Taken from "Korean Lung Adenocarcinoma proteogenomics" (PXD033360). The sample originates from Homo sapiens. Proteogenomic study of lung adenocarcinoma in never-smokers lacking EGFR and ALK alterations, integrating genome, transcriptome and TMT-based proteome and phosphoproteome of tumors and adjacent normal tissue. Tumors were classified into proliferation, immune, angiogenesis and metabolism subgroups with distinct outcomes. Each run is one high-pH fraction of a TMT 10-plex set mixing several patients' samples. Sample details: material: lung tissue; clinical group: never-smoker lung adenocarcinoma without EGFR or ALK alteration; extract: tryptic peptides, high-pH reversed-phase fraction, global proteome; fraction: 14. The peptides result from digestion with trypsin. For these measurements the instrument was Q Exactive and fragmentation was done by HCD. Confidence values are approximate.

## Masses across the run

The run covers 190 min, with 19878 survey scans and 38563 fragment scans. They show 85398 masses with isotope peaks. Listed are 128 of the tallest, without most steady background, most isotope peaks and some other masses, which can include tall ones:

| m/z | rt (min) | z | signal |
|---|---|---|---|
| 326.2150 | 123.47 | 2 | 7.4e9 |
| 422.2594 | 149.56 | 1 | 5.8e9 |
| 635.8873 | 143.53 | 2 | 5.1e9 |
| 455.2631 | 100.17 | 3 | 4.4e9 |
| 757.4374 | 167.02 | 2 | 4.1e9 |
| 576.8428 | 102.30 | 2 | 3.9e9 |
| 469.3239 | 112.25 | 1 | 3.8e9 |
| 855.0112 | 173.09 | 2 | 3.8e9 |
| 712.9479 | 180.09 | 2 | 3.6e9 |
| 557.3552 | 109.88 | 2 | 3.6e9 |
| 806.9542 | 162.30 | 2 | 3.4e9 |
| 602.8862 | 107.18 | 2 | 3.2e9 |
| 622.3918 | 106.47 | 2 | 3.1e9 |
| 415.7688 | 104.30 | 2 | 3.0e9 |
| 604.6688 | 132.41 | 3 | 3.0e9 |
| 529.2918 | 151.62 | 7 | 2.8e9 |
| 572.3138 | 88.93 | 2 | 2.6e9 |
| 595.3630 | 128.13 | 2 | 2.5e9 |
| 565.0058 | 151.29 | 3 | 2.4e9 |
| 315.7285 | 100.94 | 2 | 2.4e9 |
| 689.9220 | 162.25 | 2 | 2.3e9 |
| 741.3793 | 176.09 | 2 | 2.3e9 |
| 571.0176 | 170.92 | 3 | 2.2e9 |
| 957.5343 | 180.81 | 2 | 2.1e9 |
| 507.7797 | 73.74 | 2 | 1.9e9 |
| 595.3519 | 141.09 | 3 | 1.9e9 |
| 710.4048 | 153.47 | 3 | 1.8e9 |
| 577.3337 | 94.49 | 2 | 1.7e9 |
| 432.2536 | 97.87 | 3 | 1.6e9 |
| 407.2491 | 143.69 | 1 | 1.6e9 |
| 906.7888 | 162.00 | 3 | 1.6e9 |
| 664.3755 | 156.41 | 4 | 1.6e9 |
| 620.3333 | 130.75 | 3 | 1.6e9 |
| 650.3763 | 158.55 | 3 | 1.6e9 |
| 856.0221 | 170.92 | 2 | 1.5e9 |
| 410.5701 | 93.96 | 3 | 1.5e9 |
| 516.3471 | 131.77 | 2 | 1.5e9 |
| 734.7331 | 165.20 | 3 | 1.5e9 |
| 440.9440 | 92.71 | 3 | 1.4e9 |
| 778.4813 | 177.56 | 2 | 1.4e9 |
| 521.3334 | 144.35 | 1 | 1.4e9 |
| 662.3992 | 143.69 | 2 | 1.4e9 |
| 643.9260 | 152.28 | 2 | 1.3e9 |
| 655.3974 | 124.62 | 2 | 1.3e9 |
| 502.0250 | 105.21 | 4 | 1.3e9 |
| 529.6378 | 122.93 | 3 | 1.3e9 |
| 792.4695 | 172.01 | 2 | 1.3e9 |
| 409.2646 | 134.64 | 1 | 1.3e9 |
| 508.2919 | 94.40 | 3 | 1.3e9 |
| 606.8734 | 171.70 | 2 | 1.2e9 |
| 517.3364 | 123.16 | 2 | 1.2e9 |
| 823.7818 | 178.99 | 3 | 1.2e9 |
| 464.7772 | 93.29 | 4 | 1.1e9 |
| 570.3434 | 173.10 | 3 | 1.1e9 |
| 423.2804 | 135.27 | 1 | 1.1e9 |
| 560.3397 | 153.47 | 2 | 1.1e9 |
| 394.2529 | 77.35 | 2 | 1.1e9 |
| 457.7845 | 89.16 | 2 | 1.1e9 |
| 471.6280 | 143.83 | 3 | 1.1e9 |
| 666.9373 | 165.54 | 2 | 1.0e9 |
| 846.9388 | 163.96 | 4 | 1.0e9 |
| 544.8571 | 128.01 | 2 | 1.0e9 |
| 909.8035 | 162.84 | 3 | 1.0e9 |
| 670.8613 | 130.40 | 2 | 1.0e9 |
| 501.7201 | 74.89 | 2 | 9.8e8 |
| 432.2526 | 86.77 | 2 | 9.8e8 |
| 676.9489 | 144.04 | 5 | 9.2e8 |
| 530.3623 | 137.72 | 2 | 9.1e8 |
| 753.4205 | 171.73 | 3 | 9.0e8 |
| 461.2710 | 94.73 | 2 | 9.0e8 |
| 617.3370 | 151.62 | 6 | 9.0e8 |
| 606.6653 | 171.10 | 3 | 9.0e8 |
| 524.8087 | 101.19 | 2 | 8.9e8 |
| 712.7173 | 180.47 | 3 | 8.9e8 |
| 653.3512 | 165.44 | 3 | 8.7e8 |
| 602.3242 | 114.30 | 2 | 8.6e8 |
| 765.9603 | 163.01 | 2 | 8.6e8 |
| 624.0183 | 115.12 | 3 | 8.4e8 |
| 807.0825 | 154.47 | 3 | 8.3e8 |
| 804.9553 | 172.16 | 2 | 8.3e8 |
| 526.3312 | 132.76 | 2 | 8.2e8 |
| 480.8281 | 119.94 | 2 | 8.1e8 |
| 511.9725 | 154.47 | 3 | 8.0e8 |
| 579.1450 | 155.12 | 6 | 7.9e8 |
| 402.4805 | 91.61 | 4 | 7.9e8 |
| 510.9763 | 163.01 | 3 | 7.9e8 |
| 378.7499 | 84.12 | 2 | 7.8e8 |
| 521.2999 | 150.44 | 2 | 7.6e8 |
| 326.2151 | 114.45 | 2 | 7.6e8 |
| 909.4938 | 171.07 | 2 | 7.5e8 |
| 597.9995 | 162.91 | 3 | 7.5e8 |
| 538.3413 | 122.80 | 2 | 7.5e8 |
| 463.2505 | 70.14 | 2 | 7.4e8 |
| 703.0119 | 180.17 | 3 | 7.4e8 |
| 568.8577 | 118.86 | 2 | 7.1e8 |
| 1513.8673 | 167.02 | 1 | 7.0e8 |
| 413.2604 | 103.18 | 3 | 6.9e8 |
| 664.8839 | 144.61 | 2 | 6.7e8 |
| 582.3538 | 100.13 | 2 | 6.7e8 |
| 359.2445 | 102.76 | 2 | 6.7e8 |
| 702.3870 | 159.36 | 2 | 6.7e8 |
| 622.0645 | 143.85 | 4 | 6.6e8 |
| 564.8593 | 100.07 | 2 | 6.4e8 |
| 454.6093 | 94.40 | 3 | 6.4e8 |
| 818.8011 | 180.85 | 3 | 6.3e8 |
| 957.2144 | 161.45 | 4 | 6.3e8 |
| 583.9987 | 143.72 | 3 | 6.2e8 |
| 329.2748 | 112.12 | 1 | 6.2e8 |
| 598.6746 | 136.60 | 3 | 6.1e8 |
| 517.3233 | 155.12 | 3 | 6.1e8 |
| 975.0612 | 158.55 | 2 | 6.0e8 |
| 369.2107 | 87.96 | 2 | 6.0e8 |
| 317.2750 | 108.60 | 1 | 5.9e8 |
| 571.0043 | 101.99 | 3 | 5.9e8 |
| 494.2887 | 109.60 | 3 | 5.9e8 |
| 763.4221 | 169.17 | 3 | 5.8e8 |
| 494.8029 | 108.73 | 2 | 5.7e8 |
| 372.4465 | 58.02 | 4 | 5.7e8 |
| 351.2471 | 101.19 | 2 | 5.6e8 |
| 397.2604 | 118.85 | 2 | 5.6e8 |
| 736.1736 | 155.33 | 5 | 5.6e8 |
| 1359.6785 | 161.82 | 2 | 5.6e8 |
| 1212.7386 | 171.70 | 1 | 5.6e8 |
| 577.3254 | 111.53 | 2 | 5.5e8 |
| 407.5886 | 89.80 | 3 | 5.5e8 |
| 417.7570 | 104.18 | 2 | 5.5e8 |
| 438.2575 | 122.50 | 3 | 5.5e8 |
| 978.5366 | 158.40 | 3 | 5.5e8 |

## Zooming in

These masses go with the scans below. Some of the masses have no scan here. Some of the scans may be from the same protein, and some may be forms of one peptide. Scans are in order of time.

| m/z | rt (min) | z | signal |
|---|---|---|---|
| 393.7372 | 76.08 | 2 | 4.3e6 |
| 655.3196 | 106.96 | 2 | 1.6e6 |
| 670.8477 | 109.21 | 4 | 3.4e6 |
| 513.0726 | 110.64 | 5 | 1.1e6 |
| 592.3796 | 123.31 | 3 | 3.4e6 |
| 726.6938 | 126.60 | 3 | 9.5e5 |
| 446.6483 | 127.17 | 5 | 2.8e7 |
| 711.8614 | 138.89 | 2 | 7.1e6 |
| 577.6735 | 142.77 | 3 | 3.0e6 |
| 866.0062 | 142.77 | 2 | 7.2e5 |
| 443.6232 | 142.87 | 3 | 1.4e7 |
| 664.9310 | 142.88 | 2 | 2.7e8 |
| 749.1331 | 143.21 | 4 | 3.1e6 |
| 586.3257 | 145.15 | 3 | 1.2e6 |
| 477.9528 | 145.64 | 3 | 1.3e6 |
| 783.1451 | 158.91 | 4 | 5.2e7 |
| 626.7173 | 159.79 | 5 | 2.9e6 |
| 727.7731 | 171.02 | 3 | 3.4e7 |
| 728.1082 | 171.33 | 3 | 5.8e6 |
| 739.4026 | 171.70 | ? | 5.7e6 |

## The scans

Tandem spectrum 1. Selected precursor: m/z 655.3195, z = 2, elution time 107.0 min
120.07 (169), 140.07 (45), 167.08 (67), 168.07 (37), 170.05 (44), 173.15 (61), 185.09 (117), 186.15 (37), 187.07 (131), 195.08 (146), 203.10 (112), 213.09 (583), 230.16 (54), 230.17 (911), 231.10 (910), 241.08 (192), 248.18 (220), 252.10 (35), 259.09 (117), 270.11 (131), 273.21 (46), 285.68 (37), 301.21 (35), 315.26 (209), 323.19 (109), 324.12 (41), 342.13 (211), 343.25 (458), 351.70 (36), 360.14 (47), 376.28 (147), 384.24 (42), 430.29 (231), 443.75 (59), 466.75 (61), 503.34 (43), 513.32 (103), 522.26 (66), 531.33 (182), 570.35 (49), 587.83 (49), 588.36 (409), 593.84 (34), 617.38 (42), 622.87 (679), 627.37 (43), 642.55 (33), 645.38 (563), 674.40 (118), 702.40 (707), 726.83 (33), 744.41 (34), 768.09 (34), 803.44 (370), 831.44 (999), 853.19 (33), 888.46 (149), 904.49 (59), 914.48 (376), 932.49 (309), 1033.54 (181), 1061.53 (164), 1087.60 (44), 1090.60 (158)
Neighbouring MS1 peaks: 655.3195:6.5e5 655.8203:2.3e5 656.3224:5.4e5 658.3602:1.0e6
Putative peptide: (+229.16)-ISTGGGETEET
Match probability: 99%
From: Periostin (POSTN, Q15063)
Ions assigned:
120.07 169 y1
140.07 45 unknown
167.08 67 unknown
168.07 37 unknown
170.05 44 unknown
173.15 61 unknown
185.09 117 unknown
186.15 37 unknown
187.07 131 GE internal
195.08 146 unknown
203.10 112 unknown
213.09 583 unknown
230.16 54 unknown
230.17 911 whole tag
231.10 910 y2-H2O
241.08 192 EE-H2O internal
248.18 220 unknown
252.10 35 unknown
259.09 117 EE internal
270.11 131 unknown
273.21 46 unknown
285.68 37 unknown
301.21 35 unknown
315.26 209 a1
323.19 109 unknown
324.12 41 unknown
342.13 211 unknown
343.25 458 b1
351.70 36 unknown
360.14 47 y3-H2O
376.28 147 unknown
384.24 42 unknown
430.29 231 b2
443.75 59 unknown
466.75 61 unknown
503.34 43 a3
513.32 103 b3-H2O
522.26 66 unknown
531.33 182 b3
570.35 49 b4-H2O
587.83 49 unknown
588.36 409 b4
593.84 34 unknown
617.38 42 a5
622.87 679 unknown
627.37 43 b5-H2O
642.55 33 unknown
645.38 563 b5
674.40 118 a6
702.40 707 b6
726.83 33 unknown
744.41 34 unknown
768.09 34 unknown
803.44 370 a7
831.44 999 b7
853.19 33 unknown
888.46 149 unknown
904.49 59 a8
914.48 376 b8-H2O
932.49 309 b8
1033.54 181 a9
1061.53 164 b9
1087.60 44 unknown
1090.60 158 unknown

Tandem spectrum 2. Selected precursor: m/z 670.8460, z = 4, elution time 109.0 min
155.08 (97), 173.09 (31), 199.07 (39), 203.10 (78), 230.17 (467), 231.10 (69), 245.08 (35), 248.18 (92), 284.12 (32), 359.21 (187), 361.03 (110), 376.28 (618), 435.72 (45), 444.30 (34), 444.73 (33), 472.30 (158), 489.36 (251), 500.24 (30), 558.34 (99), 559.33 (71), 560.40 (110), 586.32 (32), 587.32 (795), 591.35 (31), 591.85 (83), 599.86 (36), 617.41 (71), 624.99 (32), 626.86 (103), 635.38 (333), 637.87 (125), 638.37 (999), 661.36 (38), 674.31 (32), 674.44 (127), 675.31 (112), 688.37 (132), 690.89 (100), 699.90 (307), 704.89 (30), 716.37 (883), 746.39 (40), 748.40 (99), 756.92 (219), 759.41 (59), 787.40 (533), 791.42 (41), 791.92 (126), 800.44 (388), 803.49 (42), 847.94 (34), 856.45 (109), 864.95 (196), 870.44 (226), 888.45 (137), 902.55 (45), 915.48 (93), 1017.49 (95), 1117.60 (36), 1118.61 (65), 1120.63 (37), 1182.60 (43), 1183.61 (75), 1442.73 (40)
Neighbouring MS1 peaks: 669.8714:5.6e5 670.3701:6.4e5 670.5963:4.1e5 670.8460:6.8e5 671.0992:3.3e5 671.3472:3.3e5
Putative peptide: (+229.16)-ELDEATESNEAM(+15.99)GREVNALK(+229.16)
Match probability: 99%
From: Myosin-11 (MYH11, P35749)
Ions assigned:
155.08 97 AT-H2O internal
173.09 31 AT internal
199.07 39 unknown
203.10 78 TE-CO internal
230.17 467 whole tag
231.10 69 TE internal
245.08 35 DE internal
248.18 92 unknown
284.12 32 unknown
359.21 187 b1
361.03 110 unknown
376.28 618 y1
435.72 45 unknown
444.30 34 a2
444.73 33 unknown
472.30 158 b2
489.36 251 y2
500.24 30 unknown
558.34 99 y8(2+)
559.33 71 a3
560.40 110 y3
586.32 32 unknown
587.32 795 b3
591.35 31 unknown
591.85 83 unknown
599.86 36 unknown
617.41 71 unknown
624.99 32 unknown
626.86 103 unknown
635.38 333 unknown
637.87 125 unknown
638.37 999 unknown
661.36 38 unknown
674.31 32 unknown
674.44 127 y4
675.31 112 unknown
688.37 132 a4
690.89 100 unknown
699.90 307 unknown
704.89 30 unknown
716.37 883 b4
746.39 40 unknown
748.40 99 unknown
756.92 219 unknown
759.41 59 a5
787.40 533 b5
791.42 41 unknown
791.92 126 unknown
800.44 388 unknown
803.49 42 unknown
847.94 34 unknown
856.45 109 unknown
864.95 196 unknown
870.44 226 b6-H2O
888.45 137 b6
902.55 45 y6
915.48 93 unknown
1017.49 95 b7
1117.60 36 unknown
1118.61 65 unknown
1120.63 37 unknown
1182.60 43 unknown
1183.61 75 unknown
1442.73 40 unknown

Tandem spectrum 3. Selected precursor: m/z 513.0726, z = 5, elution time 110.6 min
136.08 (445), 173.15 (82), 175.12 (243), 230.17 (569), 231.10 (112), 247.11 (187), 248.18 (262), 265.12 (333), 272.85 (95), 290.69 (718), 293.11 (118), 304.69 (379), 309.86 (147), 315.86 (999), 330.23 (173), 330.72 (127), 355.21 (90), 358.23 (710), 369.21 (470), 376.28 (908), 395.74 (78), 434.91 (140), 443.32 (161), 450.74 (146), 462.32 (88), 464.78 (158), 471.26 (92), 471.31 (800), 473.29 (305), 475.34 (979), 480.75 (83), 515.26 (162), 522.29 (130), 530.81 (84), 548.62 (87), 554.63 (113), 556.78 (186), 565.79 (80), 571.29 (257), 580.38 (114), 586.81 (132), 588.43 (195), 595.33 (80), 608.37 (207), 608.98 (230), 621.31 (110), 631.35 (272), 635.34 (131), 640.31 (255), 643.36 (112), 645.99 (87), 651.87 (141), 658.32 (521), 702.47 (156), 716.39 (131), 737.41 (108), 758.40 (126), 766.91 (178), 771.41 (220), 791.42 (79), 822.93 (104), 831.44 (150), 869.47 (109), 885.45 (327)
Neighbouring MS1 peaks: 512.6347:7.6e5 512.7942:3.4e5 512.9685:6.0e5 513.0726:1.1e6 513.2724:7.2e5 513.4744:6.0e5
Putative peptide: (+229.16)-QLHEYETELEDERK(+229.16)QR
Match probability: 99%
From: Myosin-11 (MYH11, P35749)
Ions assigned:
136.08 445 imm. Y
173.15 82 unknown
175.12 243 y1
230.17 569 whole tag
231.10 112 ET internal
247.11 187 unknown
248.18 262 unknown
265.12 333 EY-CO internal
272.85 95 y4(3+)
290.69 718 unknown
293.11 118 EY internal
304.69 379 b3(2+)
309.86 147 unknown
315.86 999 y5(3+)
330.23 173 a1
330.72 127 y3(2+)
355.21 90 unknown
358.23 710 b1
369.21 470 b4(2+)
376.28 908 unknown
395.74 78 unknown
434.91 140 y8(3+)
443.32 161 a2
450.74 146 b5(2+)
462.32 88 unknown
464.78 158 y5-NH3(2+)
471.26 92 unknown
471.31 800 b2
473.29 305 y5(2+)
475.34 979 unknown
480.75 83 unknown
515.26 162 b6(2+)
522.29 130 y6-NH3(2+)
530.81 84 y6(2+)
548.62 87 unknown
554.63 113 y11(3+)
556.78 186 b7-H2O(2+)
565.79 80 b7(2+)
571.29 257 unknown
580.38 114 a3
586.81 132 y7-NH3(2+)
588.43 195 unknown
595.33 80 y7(2+)
608.37 207 b3
608.98 230 y12(3+)
621.31 110 b8-H2O(2+)
631.35 272 unknown
635.34 131 unknown
640.31 255 unknown
643.36 112 y8-NH3(2+)
645.99 87 unknown
651.87 141 y8(2+)
658.32 521 unknown
702.47 156 unknown
716.39 131 y9(2+)
737.41 108 b4
758.40 126 y10-NH3(2+)
766.91 178 y10(2+)
771.41 220 unknown
791.42 79 unknown
822.93 104 y11-NH3(2+)
831.44 150 y11(2+)
869.47 109 unknown
885.45 327 unknown

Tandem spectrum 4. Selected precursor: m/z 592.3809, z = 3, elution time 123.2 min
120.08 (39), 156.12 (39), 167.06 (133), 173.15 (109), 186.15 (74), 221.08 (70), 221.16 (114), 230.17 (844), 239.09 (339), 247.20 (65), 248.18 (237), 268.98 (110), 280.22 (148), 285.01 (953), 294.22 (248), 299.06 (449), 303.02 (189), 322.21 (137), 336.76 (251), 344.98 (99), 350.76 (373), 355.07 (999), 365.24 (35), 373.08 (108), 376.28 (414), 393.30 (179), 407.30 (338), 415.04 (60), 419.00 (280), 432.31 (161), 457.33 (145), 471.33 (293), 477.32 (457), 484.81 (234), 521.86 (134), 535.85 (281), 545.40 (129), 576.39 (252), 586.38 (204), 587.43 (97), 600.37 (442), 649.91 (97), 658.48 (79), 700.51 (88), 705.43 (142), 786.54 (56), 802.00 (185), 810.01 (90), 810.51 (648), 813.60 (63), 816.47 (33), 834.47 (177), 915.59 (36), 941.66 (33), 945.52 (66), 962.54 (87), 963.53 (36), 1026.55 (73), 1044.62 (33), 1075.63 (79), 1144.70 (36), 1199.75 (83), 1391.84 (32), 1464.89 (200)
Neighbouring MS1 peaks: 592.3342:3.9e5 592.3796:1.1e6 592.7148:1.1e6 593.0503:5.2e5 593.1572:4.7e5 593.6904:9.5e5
Putative peptide: (+229.16)-K(+229.16)LLQEEVTK(+229.16)
Match probability: 99%
From: Periostin (POSTN, Q15063)
Ions assigned:
120.08 39 unknown
156.12 39 unknown
167.06 133 unknown
173.15 109 unknown
186.15 74 unknown
221.08 70 unknown
221.16 114 unknown
230.17 844 whole tag
239.09 339 unknown
247.20 65 unknown
248.18 237 unknown
268.98 110 unknown
280.22 148 unknown
285.01 953 unknown
294.22 248 b1(2+)
299.06 449 unknown
303.02 189 unknown
322.21 137 unknown
336.76 251 unknown
344.98 99 unknown
350.76 373 b2(2+)
355.07 999 unknown
365.24 35 unknown
373.08 108 unknown
376.28 414 y1
393.30 179 unknown
407.30 338 b3(2+)
415.04 60 unknown
419.00 280 unknown
432.31 161 unknown
457.33 145 unknown
471.33 293 b4(2+)
477.32 457 y2
484.81 234 unknown
521.86 134 unknown
535.85 281 b5(2+)
545.40 129 unknown
576.39 252 y3
586.38 204 precursor-H2O(3+)
587.43 97 b1
600.37 442 b6(2+)
649.91 97 b7(2+)
658.48 79 unknown
700.51 88 b2
705.43 142 y4
786.54 56 unknown
802.00 185 unknown
810.01 90 unknown
810.51 648 unknown
813.60 63 b3
816.47 33 y5-H2O
834.47 177 y5
915.59 36 unknown
941.66 33 b4
945.52 66 y6-NH3
962.54 87 y6
963.53 36 unknown
1026.55 73 unknown
1044.62 33 unknown
1075.63 79 y7
1144.70 36 unknown
1199.75 83 b6
1391.84 32 unknown
1464.89 200 unknown

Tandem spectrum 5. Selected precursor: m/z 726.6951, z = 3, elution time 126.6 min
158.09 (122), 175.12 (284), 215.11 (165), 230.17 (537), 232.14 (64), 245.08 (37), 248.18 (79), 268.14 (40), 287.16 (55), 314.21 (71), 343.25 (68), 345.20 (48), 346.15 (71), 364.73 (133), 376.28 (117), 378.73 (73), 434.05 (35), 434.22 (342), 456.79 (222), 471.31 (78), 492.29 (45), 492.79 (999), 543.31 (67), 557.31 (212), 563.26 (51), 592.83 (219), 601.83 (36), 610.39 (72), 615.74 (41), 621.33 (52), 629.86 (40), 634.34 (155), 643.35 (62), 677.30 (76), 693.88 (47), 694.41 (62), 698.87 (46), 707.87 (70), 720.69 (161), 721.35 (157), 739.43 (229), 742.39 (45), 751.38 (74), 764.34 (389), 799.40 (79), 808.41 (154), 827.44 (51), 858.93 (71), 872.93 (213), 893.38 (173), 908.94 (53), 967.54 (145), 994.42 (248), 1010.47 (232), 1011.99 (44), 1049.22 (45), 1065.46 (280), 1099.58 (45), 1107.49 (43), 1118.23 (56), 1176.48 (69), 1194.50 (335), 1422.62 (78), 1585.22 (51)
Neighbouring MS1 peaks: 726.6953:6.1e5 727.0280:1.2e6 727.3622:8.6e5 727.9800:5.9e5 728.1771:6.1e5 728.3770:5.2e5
Putative peptide: (+229.16)-LQRELDEATESNEAMGR
Match probability: 99%
From: Myosin-11 (MYH11, P35749)
Ions assigned:
158.09 122 y1-NH3
175.12 284 y1
215.11 165 y2-NH3
230.17 537 whole tag
232.14 64 y2
245.08 37 DE internal
248.18 79 unknown
268.14 40 unknown
287.16 55 unknown
314.21 71 b3(2+)
343.25 68 b1
345.20 48 unknown
346.15 71 y3-NH3
364.73 133 unknown
376.28 117 unknown
378.73 73 b4(2+)
434.05 35 unknown
434.22 342 y4
456.79 222 unknown
471.31 78 b2
492.29 45 unknown
492.79 999 b6(2+)
543.31 67 unknown
557.31 212 b7(2+)
563.26 51 y5
592.83 219 b8(2+)
601.83 36 unknown
610.39 72 b3-NH3
615.74 41 unknown
621.33 52 unknown
629.86 40 unknown
634.34 155 b9-H2O(2+)
643.35 62 b9(2+)
677.30 76 y6
693.88 47 unknown
694.41 62 unknown
698.87 46 b10-H2O(2+)
707.87 70 b10(2+)
720.69 161 precursor-H2O(3+)
721.35 157 unknown
739.43 229 b4-NH3
742.39 45 unknown
751.38 74 b11(2+)
764.34 389 y7
799.40 79 b12-H2O(2+)
808.41 154 b12(2+)
827.44 51 unknown
858.93 71 unknown
872.93 213 b13(2+)
893.38 173 y8
908.94 53 unknown
967.54 145 b6-NH3
994.42 248 y9
1010.47 232 unknown
1011.99 44 unknown
1049.22 45 unknown
1065.46 280 y10
1099.58 45 unknown
1107.49 43 unknown
1118.23 56 unknown
1176.48 69 y11-H2O
1194.50 335 y11
1422.62 78 y13
1585.22 51 unknown

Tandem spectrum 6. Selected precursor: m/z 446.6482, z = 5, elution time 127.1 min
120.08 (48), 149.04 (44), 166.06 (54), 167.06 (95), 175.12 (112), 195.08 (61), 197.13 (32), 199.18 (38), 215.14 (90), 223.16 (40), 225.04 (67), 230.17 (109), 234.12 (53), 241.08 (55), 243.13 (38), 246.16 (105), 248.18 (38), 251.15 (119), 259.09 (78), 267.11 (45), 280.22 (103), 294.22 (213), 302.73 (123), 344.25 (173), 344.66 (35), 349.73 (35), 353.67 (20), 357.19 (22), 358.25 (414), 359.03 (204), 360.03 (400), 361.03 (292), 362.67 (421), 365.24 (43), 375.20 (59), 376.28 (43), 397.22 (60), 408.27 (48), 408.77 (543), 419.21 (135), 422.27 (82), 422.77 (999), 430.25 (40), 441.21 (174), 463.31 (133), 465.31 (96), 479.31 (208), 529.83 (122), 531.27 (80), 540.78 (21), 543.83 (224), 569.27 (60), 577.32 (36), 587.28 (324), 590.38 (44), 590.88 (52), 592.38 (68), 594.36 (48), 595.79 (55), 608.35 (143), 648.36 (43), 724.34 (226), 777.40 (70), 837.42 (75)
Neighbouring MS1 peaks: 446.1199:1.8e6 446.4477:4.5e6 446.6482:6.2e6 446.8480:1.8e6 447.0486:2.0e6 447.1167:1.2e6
Putative peptide: (+229.16)-K(+229.16)QELEEILHEM(+15.99)EAR
Match probability: 90%
From: Myosin-11 (MYH11, P35749)
Ions assigned:
120.08 48 unknown
149.04 44 unknown
166.06 54 unknown
167.06 95 unknown
175.12 112 y1
195.08 61 unknown
197.13 32 unknown
199.18 38 unknown
215.14 90 unknown
223.16 40 unknown
225.04 67 unknown
230.17 109 whole tag
234.12 53 unknown
241.08 55 unknown
243.13 38 unknown
246.16 105 y2
248.18 38 unknown
251.15 119 unknown
259.09 78 unknown
267.11 45 unknown
280.22 103 unknown
294.22 213 b1(2+)
302.73 123 unknown
344.25 173 unknown
344.66 35 unknown
349.73 35 b2-NH3(2+)
353.67 20 unknown
357.19 22 y3-H2O
358.25 414 b2(2+)
359.03 204 unknown
360.03 400 unknown
361.03 292 unknown
362.67 421 unknown
365.24 43 unknown
375.20 59 y3
376.28 43 unknown
397.22 60 unknown
408.27 48 unknown
408.77 543 unknown
419.21 135 unknown
422.27 82 unknown
422.77 999 b3(2+)
430.25 40 unknown
441.21 174 unknown
463.31 133 unknown
465.31 96 unknown
479.31 208 b4(2+)
529.83 122 unknown
531.27 80 unknown
540.78 21 unknown
543.83 224 b5(2+)
569.27 60 unknown
577.32 36 unknown
587.28 324 y5-CH4SO
590.38 44 unknown
590.88 52 unknown
592.38 68 unknown
594.36 48 unknown
595.79 55 unknown
608.35 143 b6(2+)
648.36 43 unknown
724.34 226 y6-CH4SO
777.40 70 unknown
837.42 75 y7-CH4SO

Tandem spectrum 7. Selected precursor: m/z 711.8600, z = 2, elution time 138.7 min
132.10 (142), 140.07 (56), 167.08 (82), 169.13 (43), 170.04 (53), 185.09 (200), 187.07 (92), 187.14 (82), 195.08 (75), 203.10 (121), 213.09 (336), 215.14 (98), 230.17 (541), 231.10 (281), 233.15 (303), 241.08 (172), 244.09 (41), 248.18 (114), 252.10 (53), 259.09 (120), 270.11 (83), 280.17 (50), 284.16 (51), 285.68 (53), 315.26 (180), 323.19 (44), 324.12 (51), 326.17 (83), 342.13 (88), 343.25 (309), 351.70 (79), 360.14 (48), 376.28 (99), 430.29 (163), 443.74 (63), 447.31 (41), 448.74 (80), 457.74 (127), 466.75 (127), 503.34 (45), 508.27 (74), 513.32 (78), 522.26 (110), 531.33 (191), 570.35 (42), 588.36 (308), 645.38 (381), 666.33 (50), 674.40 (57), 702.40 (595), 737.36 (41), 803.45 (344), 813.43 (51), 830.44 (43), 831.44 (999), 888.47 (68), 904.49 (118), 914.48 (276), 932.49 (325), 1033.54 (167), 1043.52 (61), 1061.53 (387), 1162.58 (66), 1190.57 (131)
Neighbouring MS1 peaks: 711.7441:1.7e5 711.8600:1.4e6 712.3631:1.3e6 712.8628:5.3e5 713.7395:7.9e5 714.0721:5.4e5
Compared with scan 1, this peptide measures about 113.08 Da heavier. Recurring here: scan 1's b2, b3, b4, b5, b6, b7, b8 and b9. Shifted by that mass: scan 1's y1 to 233.15 (y2 here).
Putative peptide: (+229.16)-ISTGGGETEETL
Match probability: 99%
From: Periostin (POSTN, Q15063)
Ions assigned:
132.10 142 y1
140.07 56 unknown
167.08 82 unknown
169.13 43 unknown
170.04 53 unknown
185.09 200 unknown
187.07 92 GE internal
187.14 82 unknown
195.08 75 unknown
203.10 121 ET-CO internal
213.09 336 ET-H2O internal
215.14 98 y2-H2O
230.17 541 whole tag
231.10 281 ET internal
233.15 303 y2
241.08 172 EE-H2O internal
244.09 41 GGE internal
248.18 114 unknown
252.10 53 unknown
259.09 120 EE internal
270.11 83 unknown
280.17 50 unknown
284.16 51 unknown
285.68 53 unknown
315.26 180 a1
323.19 44 unknown
324.12 51 unknown
326.17 83 unknown
342.13 88 ETE-H2O internal
343.25 309 b1
351.70 79 unknown
360.14 48 ETE internal
376.28 99 unknown
430.29 163 b2
443.74 63 unknown
447.31 41 unknown
448.74 80 unknown
457.74 127 unknown
466.75 127 unknown
503.34 45 a3
508.27 74 unknown
513.32 78 b3-H2O
522.26 110 unknown
531.33 191 b3
570.35 42 b4-H2O
588.36 308 b4
645.38 381 b5
666.33 50 unknown
674.40 57 a6
702.40 595 b6
737.36 41 unknown
803.45 344 a7
813.43 51 b7-H2O
830.44 43 unknown
831.44 999 b7
888.47 68 unknown
904.49 118 a8
914.48 276 b8-H2O
932.49 325 b8
1033.54 167 a9
1043.52 61 b9-H2O
1061.53 387 b9
1162.58 66 a10
1190.57 131 b10

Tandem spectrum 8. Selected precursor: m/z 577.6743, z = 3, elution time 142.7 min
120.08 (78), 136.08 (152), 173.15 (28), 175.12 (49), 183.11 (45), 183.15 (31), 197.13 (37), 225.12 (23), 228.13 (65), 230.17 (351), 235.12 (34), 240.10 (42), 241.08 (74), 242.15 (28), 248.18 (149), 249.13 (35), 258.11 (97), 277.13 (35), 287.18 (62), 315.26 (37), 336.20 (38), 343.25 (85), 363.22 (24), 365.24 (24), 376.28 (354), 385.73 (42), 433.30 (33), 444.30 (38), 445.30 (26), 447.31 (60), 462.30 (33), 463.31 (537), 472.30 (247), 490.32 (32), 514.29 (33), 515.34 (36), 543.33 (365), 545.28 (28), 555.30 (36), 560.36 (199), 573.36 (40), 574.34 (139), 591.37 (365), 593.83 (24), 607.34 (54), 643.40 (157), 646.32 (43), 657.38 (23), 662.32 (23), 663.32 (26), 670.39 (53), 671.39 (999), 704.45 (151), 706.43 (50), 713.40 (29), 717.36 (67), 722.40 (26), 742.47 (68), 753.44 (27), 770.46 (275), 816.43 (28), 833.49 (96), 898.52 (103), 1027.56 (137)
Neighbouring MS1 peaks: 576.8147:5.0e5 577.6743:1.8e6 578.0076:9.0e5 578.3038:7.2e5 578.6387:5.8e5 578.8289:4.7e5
Putative peptide: (+229.16)-LEAQVQELQSK(+229.16)
Match probability: 99%
From: Myosin-11 (MYH11, P35749)
Ions assigned:
120.08 78 unknown
136.08 152 unknown
173.15 28 unknown
175.12 49 unknown
183.11 45 unknown
183.15 31 unknown
197.13 37 unknown
225.12 23 unknown
228.13 65 QV internal
230.17 351 whole tag
235.12 34 unknown
240.10 42 QE-H2O internal
241.08 74 unknown
242.15 28 LQ internal
248.18 149 unknown
249.13 35 unknown
258.11 97 QE internal
277.13 35 unknown
287.18 62 y3-H2O(2+)
315.26 37 a1
336.20 38 unknown
343.25 85 b1
363.22 24 unknown
365.24 24 unknown
376.28 354 y1
385.73 42 unknown
433.30 33 unknown
444.30 38 a2
445.30 26 y2-H2O
447.31 60 unknown
462.30 33 unknown
463.31 537 y2
472.30 247 b2
490.32 32 unknown
514.29 33 unknown
515.34 36 a3
543.33 365 b3
545.28 28 unknown
555.30 36 unknown
560.36 199 unknown
573.36 40 y3-H2O
574.34 139 y3-NH3
591.37 365 y3
593.83 24 unknown
607.34 54 unknown
643.40 157 a4
646.32 43 unknown
657.38 23 unknown
662.32 23 unknown
663.32 26 unknown
670.39 53 unknown
671.39 999 b4
704.45 151 y4
706.43 50 unknown
713.40 29 unknown
717.36 67 unknown
722.40 26 unknown
742.47 68 a5
753.44 27 b5-NH3
770.46 275 b5
816.43 28 unknown
833.49 96 y5
898.52 103 b6
1027.56 137 b7

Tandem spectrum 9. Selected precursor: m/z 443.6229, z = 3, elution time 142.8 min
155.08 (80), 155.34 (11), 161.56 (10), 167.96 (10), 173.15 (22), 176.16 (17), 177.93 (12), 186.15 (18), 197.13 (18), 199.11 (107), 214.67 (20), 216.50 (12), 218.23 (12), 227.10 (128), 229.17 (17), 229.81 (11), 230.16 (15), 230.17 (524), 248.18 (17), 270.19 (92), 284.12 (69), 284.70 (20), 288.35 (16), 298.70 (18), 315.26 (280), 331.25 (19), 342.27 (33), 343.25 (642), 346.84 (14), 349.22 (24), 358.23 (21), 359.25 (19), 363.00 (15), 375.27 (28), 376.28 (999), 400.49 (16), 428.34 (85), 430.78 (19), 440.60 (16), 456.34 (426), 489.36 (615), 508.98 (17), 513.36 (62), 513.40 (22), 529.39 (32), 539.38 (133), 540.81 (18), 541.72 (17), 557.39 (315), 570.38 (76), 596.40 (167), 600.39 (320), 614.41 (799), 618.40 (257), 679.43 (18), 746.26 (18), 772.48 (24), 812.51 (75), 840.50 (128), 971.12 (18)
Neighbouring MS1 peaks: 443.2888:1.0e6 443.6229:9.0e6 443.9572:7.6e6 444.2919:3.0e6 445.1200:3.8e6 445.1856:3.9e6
Putative peptide: (+229.16)-IITGPEIK(+229.16)
Match probability: 99%
From: Periostin (POSTN, Q15063)
Ions assigned:
155.08 80 GP internal
155.34 11 unknown
161.56 10 unknown
167.96 10 unknown
173.15 22 unknown
176.16 17 unknown
177.93 12 unknown
186.15 18 unknown
197.13 18 unknown
199.11 107 PE-CO internal
214.67 20 unknown
216.50 12 unknown
218.23 12 unknown
227.10 128 PE internal
229.17 17 unknown
229.81 11 unknown
230.16 15 unknown
230.17 524 whole tag
248.18 17 unknown
270.19 92 unknown
284.12 69 GPE internal
284.70 20 unknown
288.35 16 unknown
298.70 18 unknown
315.26 280 a1
331.25 19 unknown
342.27 33 unknown
343.25 642 b1
346.84 14 unknown
349.22 24 y4-H2O(2+)
358.23 21 y4(2+)
359.25 19 y1-NH3
363.00 15 unknown
375.27 28 unknown
376.28 999 y1
400.49 16 unknown
428.34 85 a2
430.78 19 unknown
440.60 16 unknown
456.34 426 b2
489.36 615 y2
508.98 17 unknown
513.36 62 unknown
513.40 22 unknown
529.39 32 a3
539.38 133 b3-H2O
540.81 18 unknown
541.72 17 unknown
557.39 315 b3
570.38 76 unknown
596.40 167 b4-H2O
600.39 320 y3-H2O
614.41 799 b4
618.40 257 y3
679.43 18 unknown
746.26 18 unknown
772.48 24 y5
812.51 75 a6
840.50 128 b6
971.12 18 unknown

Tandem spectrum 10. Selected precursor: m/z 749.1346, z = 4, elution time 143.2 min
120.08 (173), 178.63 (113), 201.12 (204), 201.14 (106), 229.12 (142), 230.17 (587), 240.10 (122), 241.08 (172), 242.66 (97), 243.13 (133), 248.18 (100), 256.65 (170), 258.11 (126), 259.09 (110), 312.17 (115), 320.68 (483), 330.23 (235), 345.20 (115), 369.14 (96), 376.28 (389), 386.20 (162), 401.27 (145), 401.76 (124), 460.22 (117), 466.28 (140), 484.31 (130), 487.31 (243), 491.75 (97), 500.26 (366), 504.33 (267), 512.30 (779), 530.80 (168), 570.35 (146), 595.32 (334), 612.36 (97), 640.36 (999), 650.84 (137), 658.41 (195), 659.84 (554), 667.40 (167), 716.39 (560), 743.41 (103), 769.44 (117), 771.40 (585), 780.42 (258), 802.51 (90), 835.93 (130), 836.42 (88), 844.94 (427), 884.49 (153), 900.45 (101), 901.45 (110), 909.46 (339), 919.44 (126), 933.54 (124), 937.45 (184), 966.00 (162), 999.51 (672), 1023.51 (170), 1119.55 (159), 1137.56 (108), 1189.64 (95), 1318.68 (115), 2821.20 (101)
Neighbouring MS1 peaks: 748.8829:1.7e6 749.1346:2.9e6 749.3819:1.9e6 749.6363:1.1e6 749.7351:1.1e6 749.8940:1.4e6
Putative peptide: (+229.16)-M(+15.99)AQQMLDLEEQLEEEEAARQK(+229.16)
Match probability: 60%
Alternative assignments: (+229.16)-MAQQM(+15.99)LDLEEQLEEEEAARQK(+229.16), probability 30%
From: Myosin-11 (MYH11, P35749)
Ions assigned under the best match:
120.08 173 unknown
178.63 113 unknown
201.12 204 unknown
201.14 106 unknown
229.12 142 unknown
230.17 587 whole tag
240.10 122 unknown
241.08 172 unknown
242.66 97 unknown
243.13 133 unknown
248.18 100 unknown
256.65 170 unknown
258.11 126 unknown
259.09 110 unknown
312.17 115 unknown
320.68 483 unknown
330.23 235 unknown
345.20 115 unknown
369.14 96 unknown
376.28 389 y1
386.20 162 unknown
401.27 145 unknown
401.76 124 y5(2+)
460.22 117 unknown
466.28 140 y6(2+)
484.31 130 unknown
487.31 243 y2-NH3
491.75 97 unknown
500.26 366 unknown
504.33 267 y2
512.30 779 b3-CH4SO
530.80 168 y7(2+)
570.35 146 unknown
595.32 334 y8(2+)
612.36 97 unknown
640.36 999 b4-CH4SO
650.84 137 y9-H2O(2+)
658.41 195 unknown
659.84 554 y9(2+)
667.40 167 unknown
716.39 560 y10(2+)
743.41 103 unknown
769.44 117 unknown
771.40 585 y11-H2O(2+)
780.42 258 y11(2+)
802.51 90 y5
835.93 130 y12-H2O(2+)
836.42 88 y12-NH3(2+)
844.94 427 y12(2+)
884.49 153 b6-CH4SO
900.45 101 y13-H2O(2+)
901.45 110 unknown
909.46 339 y13(2+)
919.44 126 unknown
933.54 124 unknown
937.45 184 unknown
966.00 162 y14(2+)
999.51 672 b7-CH4SO
1023.51 170 y15(2+)
1119.55 159 unknown
1137.56 108 unknown
1189.64 95 y8
1318.68 115 y9
2821.20 101 unknown

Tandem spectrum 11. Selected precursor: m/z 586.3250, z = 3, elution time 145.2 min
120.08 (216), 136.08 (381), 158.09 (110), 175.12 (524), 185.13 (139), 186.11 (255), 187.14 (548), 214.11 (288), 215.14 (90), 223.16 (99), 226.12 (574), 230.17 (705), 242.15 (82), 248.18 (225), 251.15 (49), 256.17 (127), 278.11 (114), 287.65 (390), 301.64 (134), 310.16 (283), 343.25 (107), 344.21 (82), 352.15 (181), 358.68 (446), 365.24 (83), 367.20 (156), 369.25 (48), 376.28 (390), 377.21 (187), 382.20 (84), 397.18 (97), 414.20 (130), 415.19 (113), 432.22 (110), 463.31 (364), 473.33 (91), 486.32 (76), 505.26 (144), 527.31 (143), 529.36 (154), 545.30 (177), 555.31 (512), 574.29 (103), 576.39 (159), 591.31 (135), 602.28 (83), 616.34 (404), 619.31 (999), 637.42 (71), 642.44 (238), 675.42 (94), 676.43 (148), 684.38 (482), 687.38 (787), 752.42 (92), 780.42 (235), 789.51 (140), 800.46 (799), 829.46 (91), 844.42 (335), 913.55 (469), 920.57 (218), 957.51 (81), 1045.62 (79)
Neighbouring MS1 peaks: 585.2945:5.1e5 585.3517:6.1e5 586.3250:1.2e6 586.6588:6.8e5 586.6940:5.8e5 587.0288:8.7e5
Putative peptide: (+229.16)-M(+15.99)QNPQILAALQER
Match probability: 99%
From: Nucleosome assembly protein 1-like 1 (NAP1L1, P55209)
Ions assigned:
120.08 216 unknown
136.08 381 unknown
158.09 110 y1-NH3
175.12 524 y1
185.13 139 unknown
186.11 255 unknown
187.14 548 unknown
214.11 288 unknown
215.14 90 unknown
223.16 99 unknown
226.12 574 unknown
230.17 705 whole tag
242.15 82 unknown
248.18 225 unknown
251.15 49 unknown
256.17 127 LAA internal
278.11 114 unknown
287.65 390 unknown
301.64 134 unknown
310.16 283 unknown
343.25 107 unknown
344.21 82 unknown
352.15 181 unknown
358.68 446 unknown
365.24 83 unknown
367.20 156 unknown
369.25 48 ILAA internal
376.28 390 unknown
377.21 187 b1
382.20 84 unknown
397.18 97 unknown
414.20 130 unknown
415.19 113 y3-NH3
432.22 110 y3
463.31 364 unknown
473.33 91 unknown
486.32 76 unknown
505.26 144 b2
527.31 143 unknown
529.36 154 unknown
545.30 177 y4
555.31 512 b3-CH4SO
574.29 103 unknown
576.39 159 unknown
591.31 135 a3
602.28 83 b3-NH3
616.34 404 y5
619.31 999 b3
637.42 71 unknown
642.44 238 unknown
675.42 94 unknown
676.43 148 unknown
684.38 482 unknown
687.38 787 y6
752.42 92 unknown
780.42 235 b5-CH4SO
789.51 140 unknown
800.46 799 y7
829.46 91 unknown
844.42 335 b5
913.55 469 y8
920.57 218 unknown
957.51 81 b6
1045.62 79 unknown

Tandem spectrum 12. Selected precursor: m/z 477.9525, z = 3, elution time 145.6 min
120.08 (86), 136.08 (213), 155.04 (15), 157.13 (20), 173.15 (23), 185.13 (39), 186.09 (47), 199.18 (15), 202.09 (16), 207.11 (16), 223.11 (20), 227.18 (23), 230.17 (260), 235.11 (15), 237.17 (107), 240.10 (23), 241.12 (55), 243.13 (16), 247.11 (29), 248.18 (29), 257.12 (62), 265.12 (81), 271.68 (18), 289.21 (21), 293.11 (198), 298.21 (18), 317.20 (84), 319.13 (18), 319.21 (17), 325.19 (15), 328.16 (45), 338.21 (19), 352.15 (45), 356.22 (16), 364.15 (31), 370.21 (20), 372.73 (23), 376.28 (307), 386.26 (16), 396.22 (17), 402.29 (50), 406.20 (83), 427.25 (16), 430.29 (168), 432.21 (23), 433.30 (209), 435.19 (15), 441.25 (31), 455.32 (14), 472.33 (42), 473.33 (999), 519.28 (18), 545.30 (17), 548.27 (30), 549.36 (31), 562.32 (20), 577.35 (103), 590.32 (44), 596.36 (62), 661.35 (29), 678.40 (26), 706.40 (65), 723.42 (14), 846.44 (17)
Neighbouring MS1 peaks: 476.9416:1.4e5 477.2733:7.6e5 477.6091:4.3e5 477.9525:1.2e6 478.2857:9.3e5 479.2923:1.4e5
Putative peptide: YEILAANAIPK(+229.16)
Match probability: 99%
From: Myosin-11 (MYH11, P35749)
Ions assigned:
120.08 86 unknown
136.08 213 imm. Y
155.04 15 unknown
157.13 20 LA-CO internal
173.15 23 unknown
185.13 39 LA internal
186.09 47 AN internal
199.18 15 IL-CO internal
202.09 16 unknown
207.11 16 unknown
223.11 20 unknown
227.18 23 IL internal
230.17 260 whole tag
235.11 15 unknown
237.17 107 y2(2+)
240.10 23 unknown
241.12 55 unknown
243.13 16 EI internal
247.11 29 unknown
248.18 29 unknown
257.12 62 AAN internal
265.12 81 a2
271.68 18 unknown
289.21 21 unknown
293.11 198 b2
298.21 18 ILA internal
317.20 84 unknown
319.13 18 unknown
319.21 17 unknown
325.19 15 unknown
328.16 45 AANA internal
338.21 19 EIL-H2O internal
352.15 45 unknown
356.22 16 EIL internal
364.15 31 unknown
370.21 20 LAAN internal
372.73 23 unknown
376.28 307 y1
386.26 16 unknown
396.22 17 NAIP internal
402.29 50 unknown
406.20 83 b3
427.25 16 EILA internal
430.29 168 unknown
432.21 23 unknown
433.30 209 unknown
435.19 15 unknown
441.25 31 unknown
455.32 14 y2-H2O
472.33 42 unknown
473.33 999 y2
519.28 18 b4
545.30 17 unknown
548.27 30 unknown
549.36 31 unknown
562.32 20 a5
577.35 103 unknown
590.32 44 b5
596.36 62 unknown
661.35 29 b6
678.40 26 unknown
706.40 65 unknown
723.42 14 unknown
846.44 17 b8

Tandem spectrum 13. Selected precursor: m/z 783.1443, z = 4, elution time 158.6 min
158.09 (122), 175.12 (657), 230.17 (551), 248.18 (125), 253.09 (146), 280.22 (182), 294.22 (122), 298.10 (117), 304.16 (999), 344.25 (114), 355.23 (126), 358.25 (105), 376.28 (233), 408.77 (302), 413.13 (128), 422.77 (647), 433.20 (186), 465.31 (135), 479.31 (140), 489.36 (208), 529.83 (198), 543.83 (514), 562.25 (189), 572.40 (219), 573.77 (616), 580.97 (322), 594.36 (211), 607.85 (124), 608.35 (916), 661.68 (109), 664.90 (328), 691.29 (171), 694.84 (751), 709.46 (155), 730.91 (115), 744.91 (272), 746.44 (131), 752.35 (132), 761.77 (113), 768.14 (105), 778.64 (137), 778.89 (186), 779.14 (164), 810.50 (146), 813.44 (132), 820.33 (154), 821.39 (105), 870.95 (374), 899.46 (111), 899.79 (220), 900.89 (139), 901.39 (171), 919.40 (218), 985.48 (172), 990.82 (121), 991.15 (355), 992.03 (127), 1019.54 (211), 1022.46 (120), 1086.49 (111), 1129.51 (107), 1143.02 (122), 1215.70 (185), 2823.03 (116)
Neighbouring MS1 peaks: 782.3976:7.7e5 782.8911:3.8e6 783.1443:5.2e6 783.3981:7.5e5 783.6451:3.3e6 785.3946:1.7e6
Putative peptide: unknown

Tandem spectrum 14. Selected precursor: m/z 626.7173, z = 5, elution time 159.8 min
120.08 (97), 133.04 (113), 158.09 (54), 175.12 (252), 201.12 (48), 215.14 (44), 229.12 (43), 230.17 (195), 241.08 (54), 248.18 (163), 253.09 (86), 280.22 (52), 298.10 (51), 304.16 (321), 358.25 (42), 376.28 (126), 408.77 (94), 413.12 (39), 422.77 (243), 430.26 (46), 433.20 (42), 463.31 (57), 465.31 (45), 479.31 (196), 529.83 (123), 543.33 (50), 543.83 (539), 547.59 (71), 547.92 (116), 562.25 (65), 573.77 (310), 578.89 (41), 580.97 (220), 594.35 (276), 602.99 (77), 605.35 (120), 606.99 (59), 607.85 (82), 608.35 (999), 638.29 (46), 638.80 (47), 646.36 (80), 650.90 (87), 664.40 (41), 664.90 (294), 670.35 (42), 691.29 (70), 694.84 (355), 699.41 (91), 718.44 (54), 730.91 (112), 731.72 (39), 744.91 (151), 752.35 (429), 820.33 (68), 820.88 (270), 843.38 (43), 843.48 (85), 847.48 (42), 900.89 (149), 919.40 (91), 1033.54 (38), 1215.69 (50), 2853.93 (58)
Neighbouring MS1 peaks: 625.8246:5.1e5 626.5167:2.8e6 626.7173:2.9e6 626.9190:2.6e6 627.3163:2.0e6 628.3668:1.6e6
Putative peptide: not identified

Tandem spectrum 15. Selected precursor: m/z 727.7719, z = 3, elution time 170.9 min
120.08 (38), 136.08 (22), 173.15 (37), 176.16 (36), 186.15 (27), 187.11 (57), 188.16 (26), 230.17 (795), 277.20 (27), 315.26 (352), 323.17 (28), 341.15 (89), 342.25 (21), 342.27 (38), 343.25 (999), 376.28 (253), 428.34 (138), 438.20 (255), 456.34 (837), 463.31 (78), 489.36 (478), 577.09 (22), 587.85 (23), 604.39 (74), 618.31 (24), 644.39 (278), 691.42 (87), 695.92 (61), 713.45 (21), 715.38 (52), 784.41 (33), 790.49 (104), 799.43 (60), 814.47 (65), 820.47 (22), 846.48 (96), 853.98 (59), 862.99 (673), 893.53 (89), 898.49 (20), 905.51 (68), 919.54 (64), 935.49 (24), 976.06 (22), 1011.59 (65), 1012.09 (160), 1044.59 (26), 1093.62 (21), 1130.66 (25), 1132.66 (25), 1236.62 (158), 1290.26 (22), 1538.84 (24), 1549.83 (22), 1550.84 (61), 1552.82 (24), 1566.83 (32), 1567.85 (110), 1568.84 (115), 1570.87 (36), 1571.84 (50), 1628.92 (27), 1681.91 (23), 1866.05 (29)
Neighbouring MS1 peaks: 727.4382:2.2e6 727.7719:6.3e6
Putative peptide: (+229.16)-LIPPQDILRDVSDLK(+229.16) with an M+1 precursor
Match probability: 99%
From: Exocyst complex component 4 (EXOC4, Q96A65)
Ions assigned:
120.08 38 unknown
136.08 22 unknown
173.15 37 unknown
176.16 36 unknown
186.15 27 unknown
187.11 57 VS internal
188.16 26 unknown
230.17 795 whole tag
277.20 27 unknown
315.26 352 a1
323.17 28 PPQ internal
341.15 89 PQD internal
342.25 21 unknown
342.27 38 unknown
343.25 999 b1
376.28 253 y1
428.34 138 a2
438.20 255 PPQD internal
456.34 837 b2
463.31 78 unknown
489.36 478 y2
577.09 22 unknown
587.85 23 y8(2+)
604.39 74 y3
618.31 24 unknown
644.39 278 y9(2+)
691.42 87 y4
695.92 61 b10(2+)
713.45 21 unknown
715.38 52 unknown
784.41 33 unknown
790.49 104 y5
799.43 60 unknown
814.47 65 y12(2+)
820.47 22 unknown
846.48 96 b13(2+)
853.98 59 y13-H2O(2+)
862.99 673 y13(2+)
893.53 89 b6
898.49 20 unknown
905.51 68 y6
919.54 64 y14(2+)
935.49 24 unknown
976.06 22 unknown
1011.59 65 unknown
1012.09 160 unknown
1044.59 26 y7-NH3
1093.62 21 unknown
1130.66 25 unknown
1132.66 25 unknown
1236.62 158 unknown
1290.26 22 unknown
1538.84 24 unknown
1549.83 22 unknown
1550.84 61 unknown
1552.82 24 unknown
1566.83 32 unknown
1567.85 110 unknown
1568.84 115 unknown
1570.87 36 unknown
1571.84 50 unknown
1628.92 27 unknown
1681.91 23 unknown
1866.05 29 unknown

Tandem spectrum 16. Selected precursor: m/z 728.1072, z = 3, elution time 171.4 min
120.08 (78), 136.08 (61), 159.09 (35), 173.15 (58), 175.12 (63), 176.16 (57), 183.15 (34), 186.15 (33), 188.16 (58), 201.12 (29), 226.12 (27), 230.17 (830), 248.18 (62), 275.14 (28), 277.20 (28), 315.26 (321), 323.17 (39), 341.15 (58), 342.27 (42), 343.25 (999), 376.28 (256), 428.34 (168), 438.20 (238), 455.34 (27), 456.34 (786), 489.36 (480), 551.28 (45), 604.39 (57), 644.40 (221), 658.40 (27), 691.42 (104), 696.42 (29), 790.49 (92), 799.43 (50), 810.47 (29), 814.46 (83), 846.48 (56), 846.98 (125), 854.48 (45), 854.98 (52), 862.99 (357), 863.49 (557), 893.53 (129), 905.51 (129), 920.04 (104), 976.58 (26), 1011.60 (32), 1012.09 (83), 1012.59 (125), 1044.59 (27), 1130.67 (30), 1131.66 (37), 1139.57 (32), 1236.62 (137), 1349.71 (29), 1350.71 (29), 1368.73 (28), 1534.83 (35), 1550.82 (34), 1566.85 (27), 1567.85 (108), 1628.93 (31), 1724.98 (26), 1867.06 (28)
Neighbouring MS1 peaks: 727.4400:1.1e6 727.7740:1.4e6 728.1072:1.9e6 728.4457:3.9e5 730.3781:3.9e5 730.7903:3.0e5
Putative peptide: (+229.16)-LIPPQDILRDVSDLK(+229.16) with an M+2 precursor
Match probability: 99%
From: Exocyst complex component 4 (EXOC4, Q96A65)
Ions assigned:
120.08 78 unknown
136.08 61 unknown
159.09 35 unknown
173.15 58 unknown
175.12 63 unknown
176.16 57 unknown
183.15 34 unknown
186.15 33 unknown
188.16 58 unknown
201.12 29 unknown
226.12 27 PQ internal
230.17 830 whole tag
248.18 62 unknown
275.14 28 unknown
277.20 28 unknown
315.26 321 a1
323.17 39 PPQ internal
341.15 58 PQD internal
342.27 42 unknown
343.25 999 b1
376.28 256 y1
428.34 168 a2
438.20 238 PPQD internal
455.34 27 unknown
456.34 786 b2
489.36 480 y2
551.28 45 PPQDI internal
604.39 57 y3
644.40 221 y9(2+)
658.40 27 unknown
691.42 104 y4
696.42 29 unknown
790.49 92 y5
799.43 50 unknown
810.47 29 unknown
814.46 83 y12(2+)
846.48 56 b13(2+)
846.98 125 b13(2+)+i
854.48 45 y13-NH3(2+)
854.98 52 y13-NH3(2+)+i
862.99 357 y13(2+)
863.49 557 y13(2+)+i
893.53 129 b6
905.51 129 y6
920.04 104 unknown
976.58 26 unknown
1011.60 32 unknown
1012.09 83 unknown
1012.59 125 unknown
1044.59 27 y7-NH3
1130.67 30 unknown
1131.66 37 unknown
1139.57 32 unknown
1236.62 137 unknown
1349.71 29 unknown
1350.71 29 unknown
1368.73 28 unknown
1534.83 35 unknown
1550.82 34 unknown
1566.85 27 unknown
1567.85 108 unknown
1628.93 31 unknown
1724.98 26 y13
1867.06 28 unknown

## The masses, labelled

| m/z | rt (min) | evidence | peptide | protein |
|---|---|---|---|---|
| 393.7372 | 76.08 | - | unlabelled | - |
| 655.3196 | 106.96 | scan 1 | (+229.16)-ISTGGGETEET | POSTN |
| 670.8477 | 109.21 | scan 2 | (+229.16)-ELDEATESNEAM(+15.99)GREVNALK(+229.16) | MYH11 |
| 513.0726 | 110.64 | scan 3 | (+229.16)-QLHEYETELEDERK(+229.16)QR | MYH11 |
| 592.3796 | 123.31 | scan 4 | (+229.16)-K(+229.16)LLQEEVTK(+229.16) | POSTN |
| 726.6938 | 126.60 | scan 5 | (+229.16)-LQRELDEATESNEAMGR | MYH11 |
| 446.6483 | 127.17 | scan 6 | (+229.16)-K(+229.16)QELEEILHEM(+15.99)EAR | MYH11 |
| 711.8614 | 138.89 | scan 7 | (+229.16)-ISTGGGETEETL | POSTN |
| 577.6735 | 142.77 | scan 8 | (+229.16)-LEAQVQELQSK(+229.16) | MYH11 |
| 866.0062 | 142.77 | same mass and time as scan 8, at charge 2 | (+229.16)-LEAQVQELQSK(+229.16) | MYH11 |
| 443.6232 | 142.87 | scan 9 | (+229.16)-IITGPEIK(+229.16) | POSTN |
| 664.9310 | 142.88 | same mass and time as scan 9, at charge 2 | (+229.16)-IITGPEIK(+229.16) | POSTN |
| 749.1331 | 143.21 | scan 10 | (+229.16)-M(+15.99)AQQMLDLEEQLEEEEAARQK(+229.16) (site uncertain) | MYH11 |
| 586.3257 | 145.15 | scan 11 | (+229.16)-M(+15.99)QNPQILAALQER | NAP1L1 |
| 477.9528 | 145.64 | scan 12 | YEILAANAIPK(+229.16) | MYH11 |
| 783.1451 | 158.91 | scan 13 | unlabelled | - |
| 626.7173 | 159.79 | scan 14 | unlabelled | - |
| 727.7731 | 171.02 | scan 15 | (+229.16)-LIPPQDILRDVSDLK(+229.16) with an M+1 precursor | EXOC4 |
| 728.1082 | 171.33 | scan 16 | (+229.16)-LIPPQDILRDVSDLK(+229.16) with an M+2 precursor | EXOC4 |
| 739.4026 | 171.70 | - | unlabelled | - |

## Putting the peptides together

- Scans 1, 4, 7 and 9: 4 peptides of Periostin (POSTN, Q15063). These scans cover residues 754-761, 765-776 and 778-786 of its 836 residues.
- Scans 2, 3, 5, 6, 8, 10 and 12: 7 peptides of Myosin-11 (MYH11, P35749). These scans cover residues 728-738, 917-930, 948-968, 1257-1267, 1597-1612 and 1903-1925 of its 1972 residues.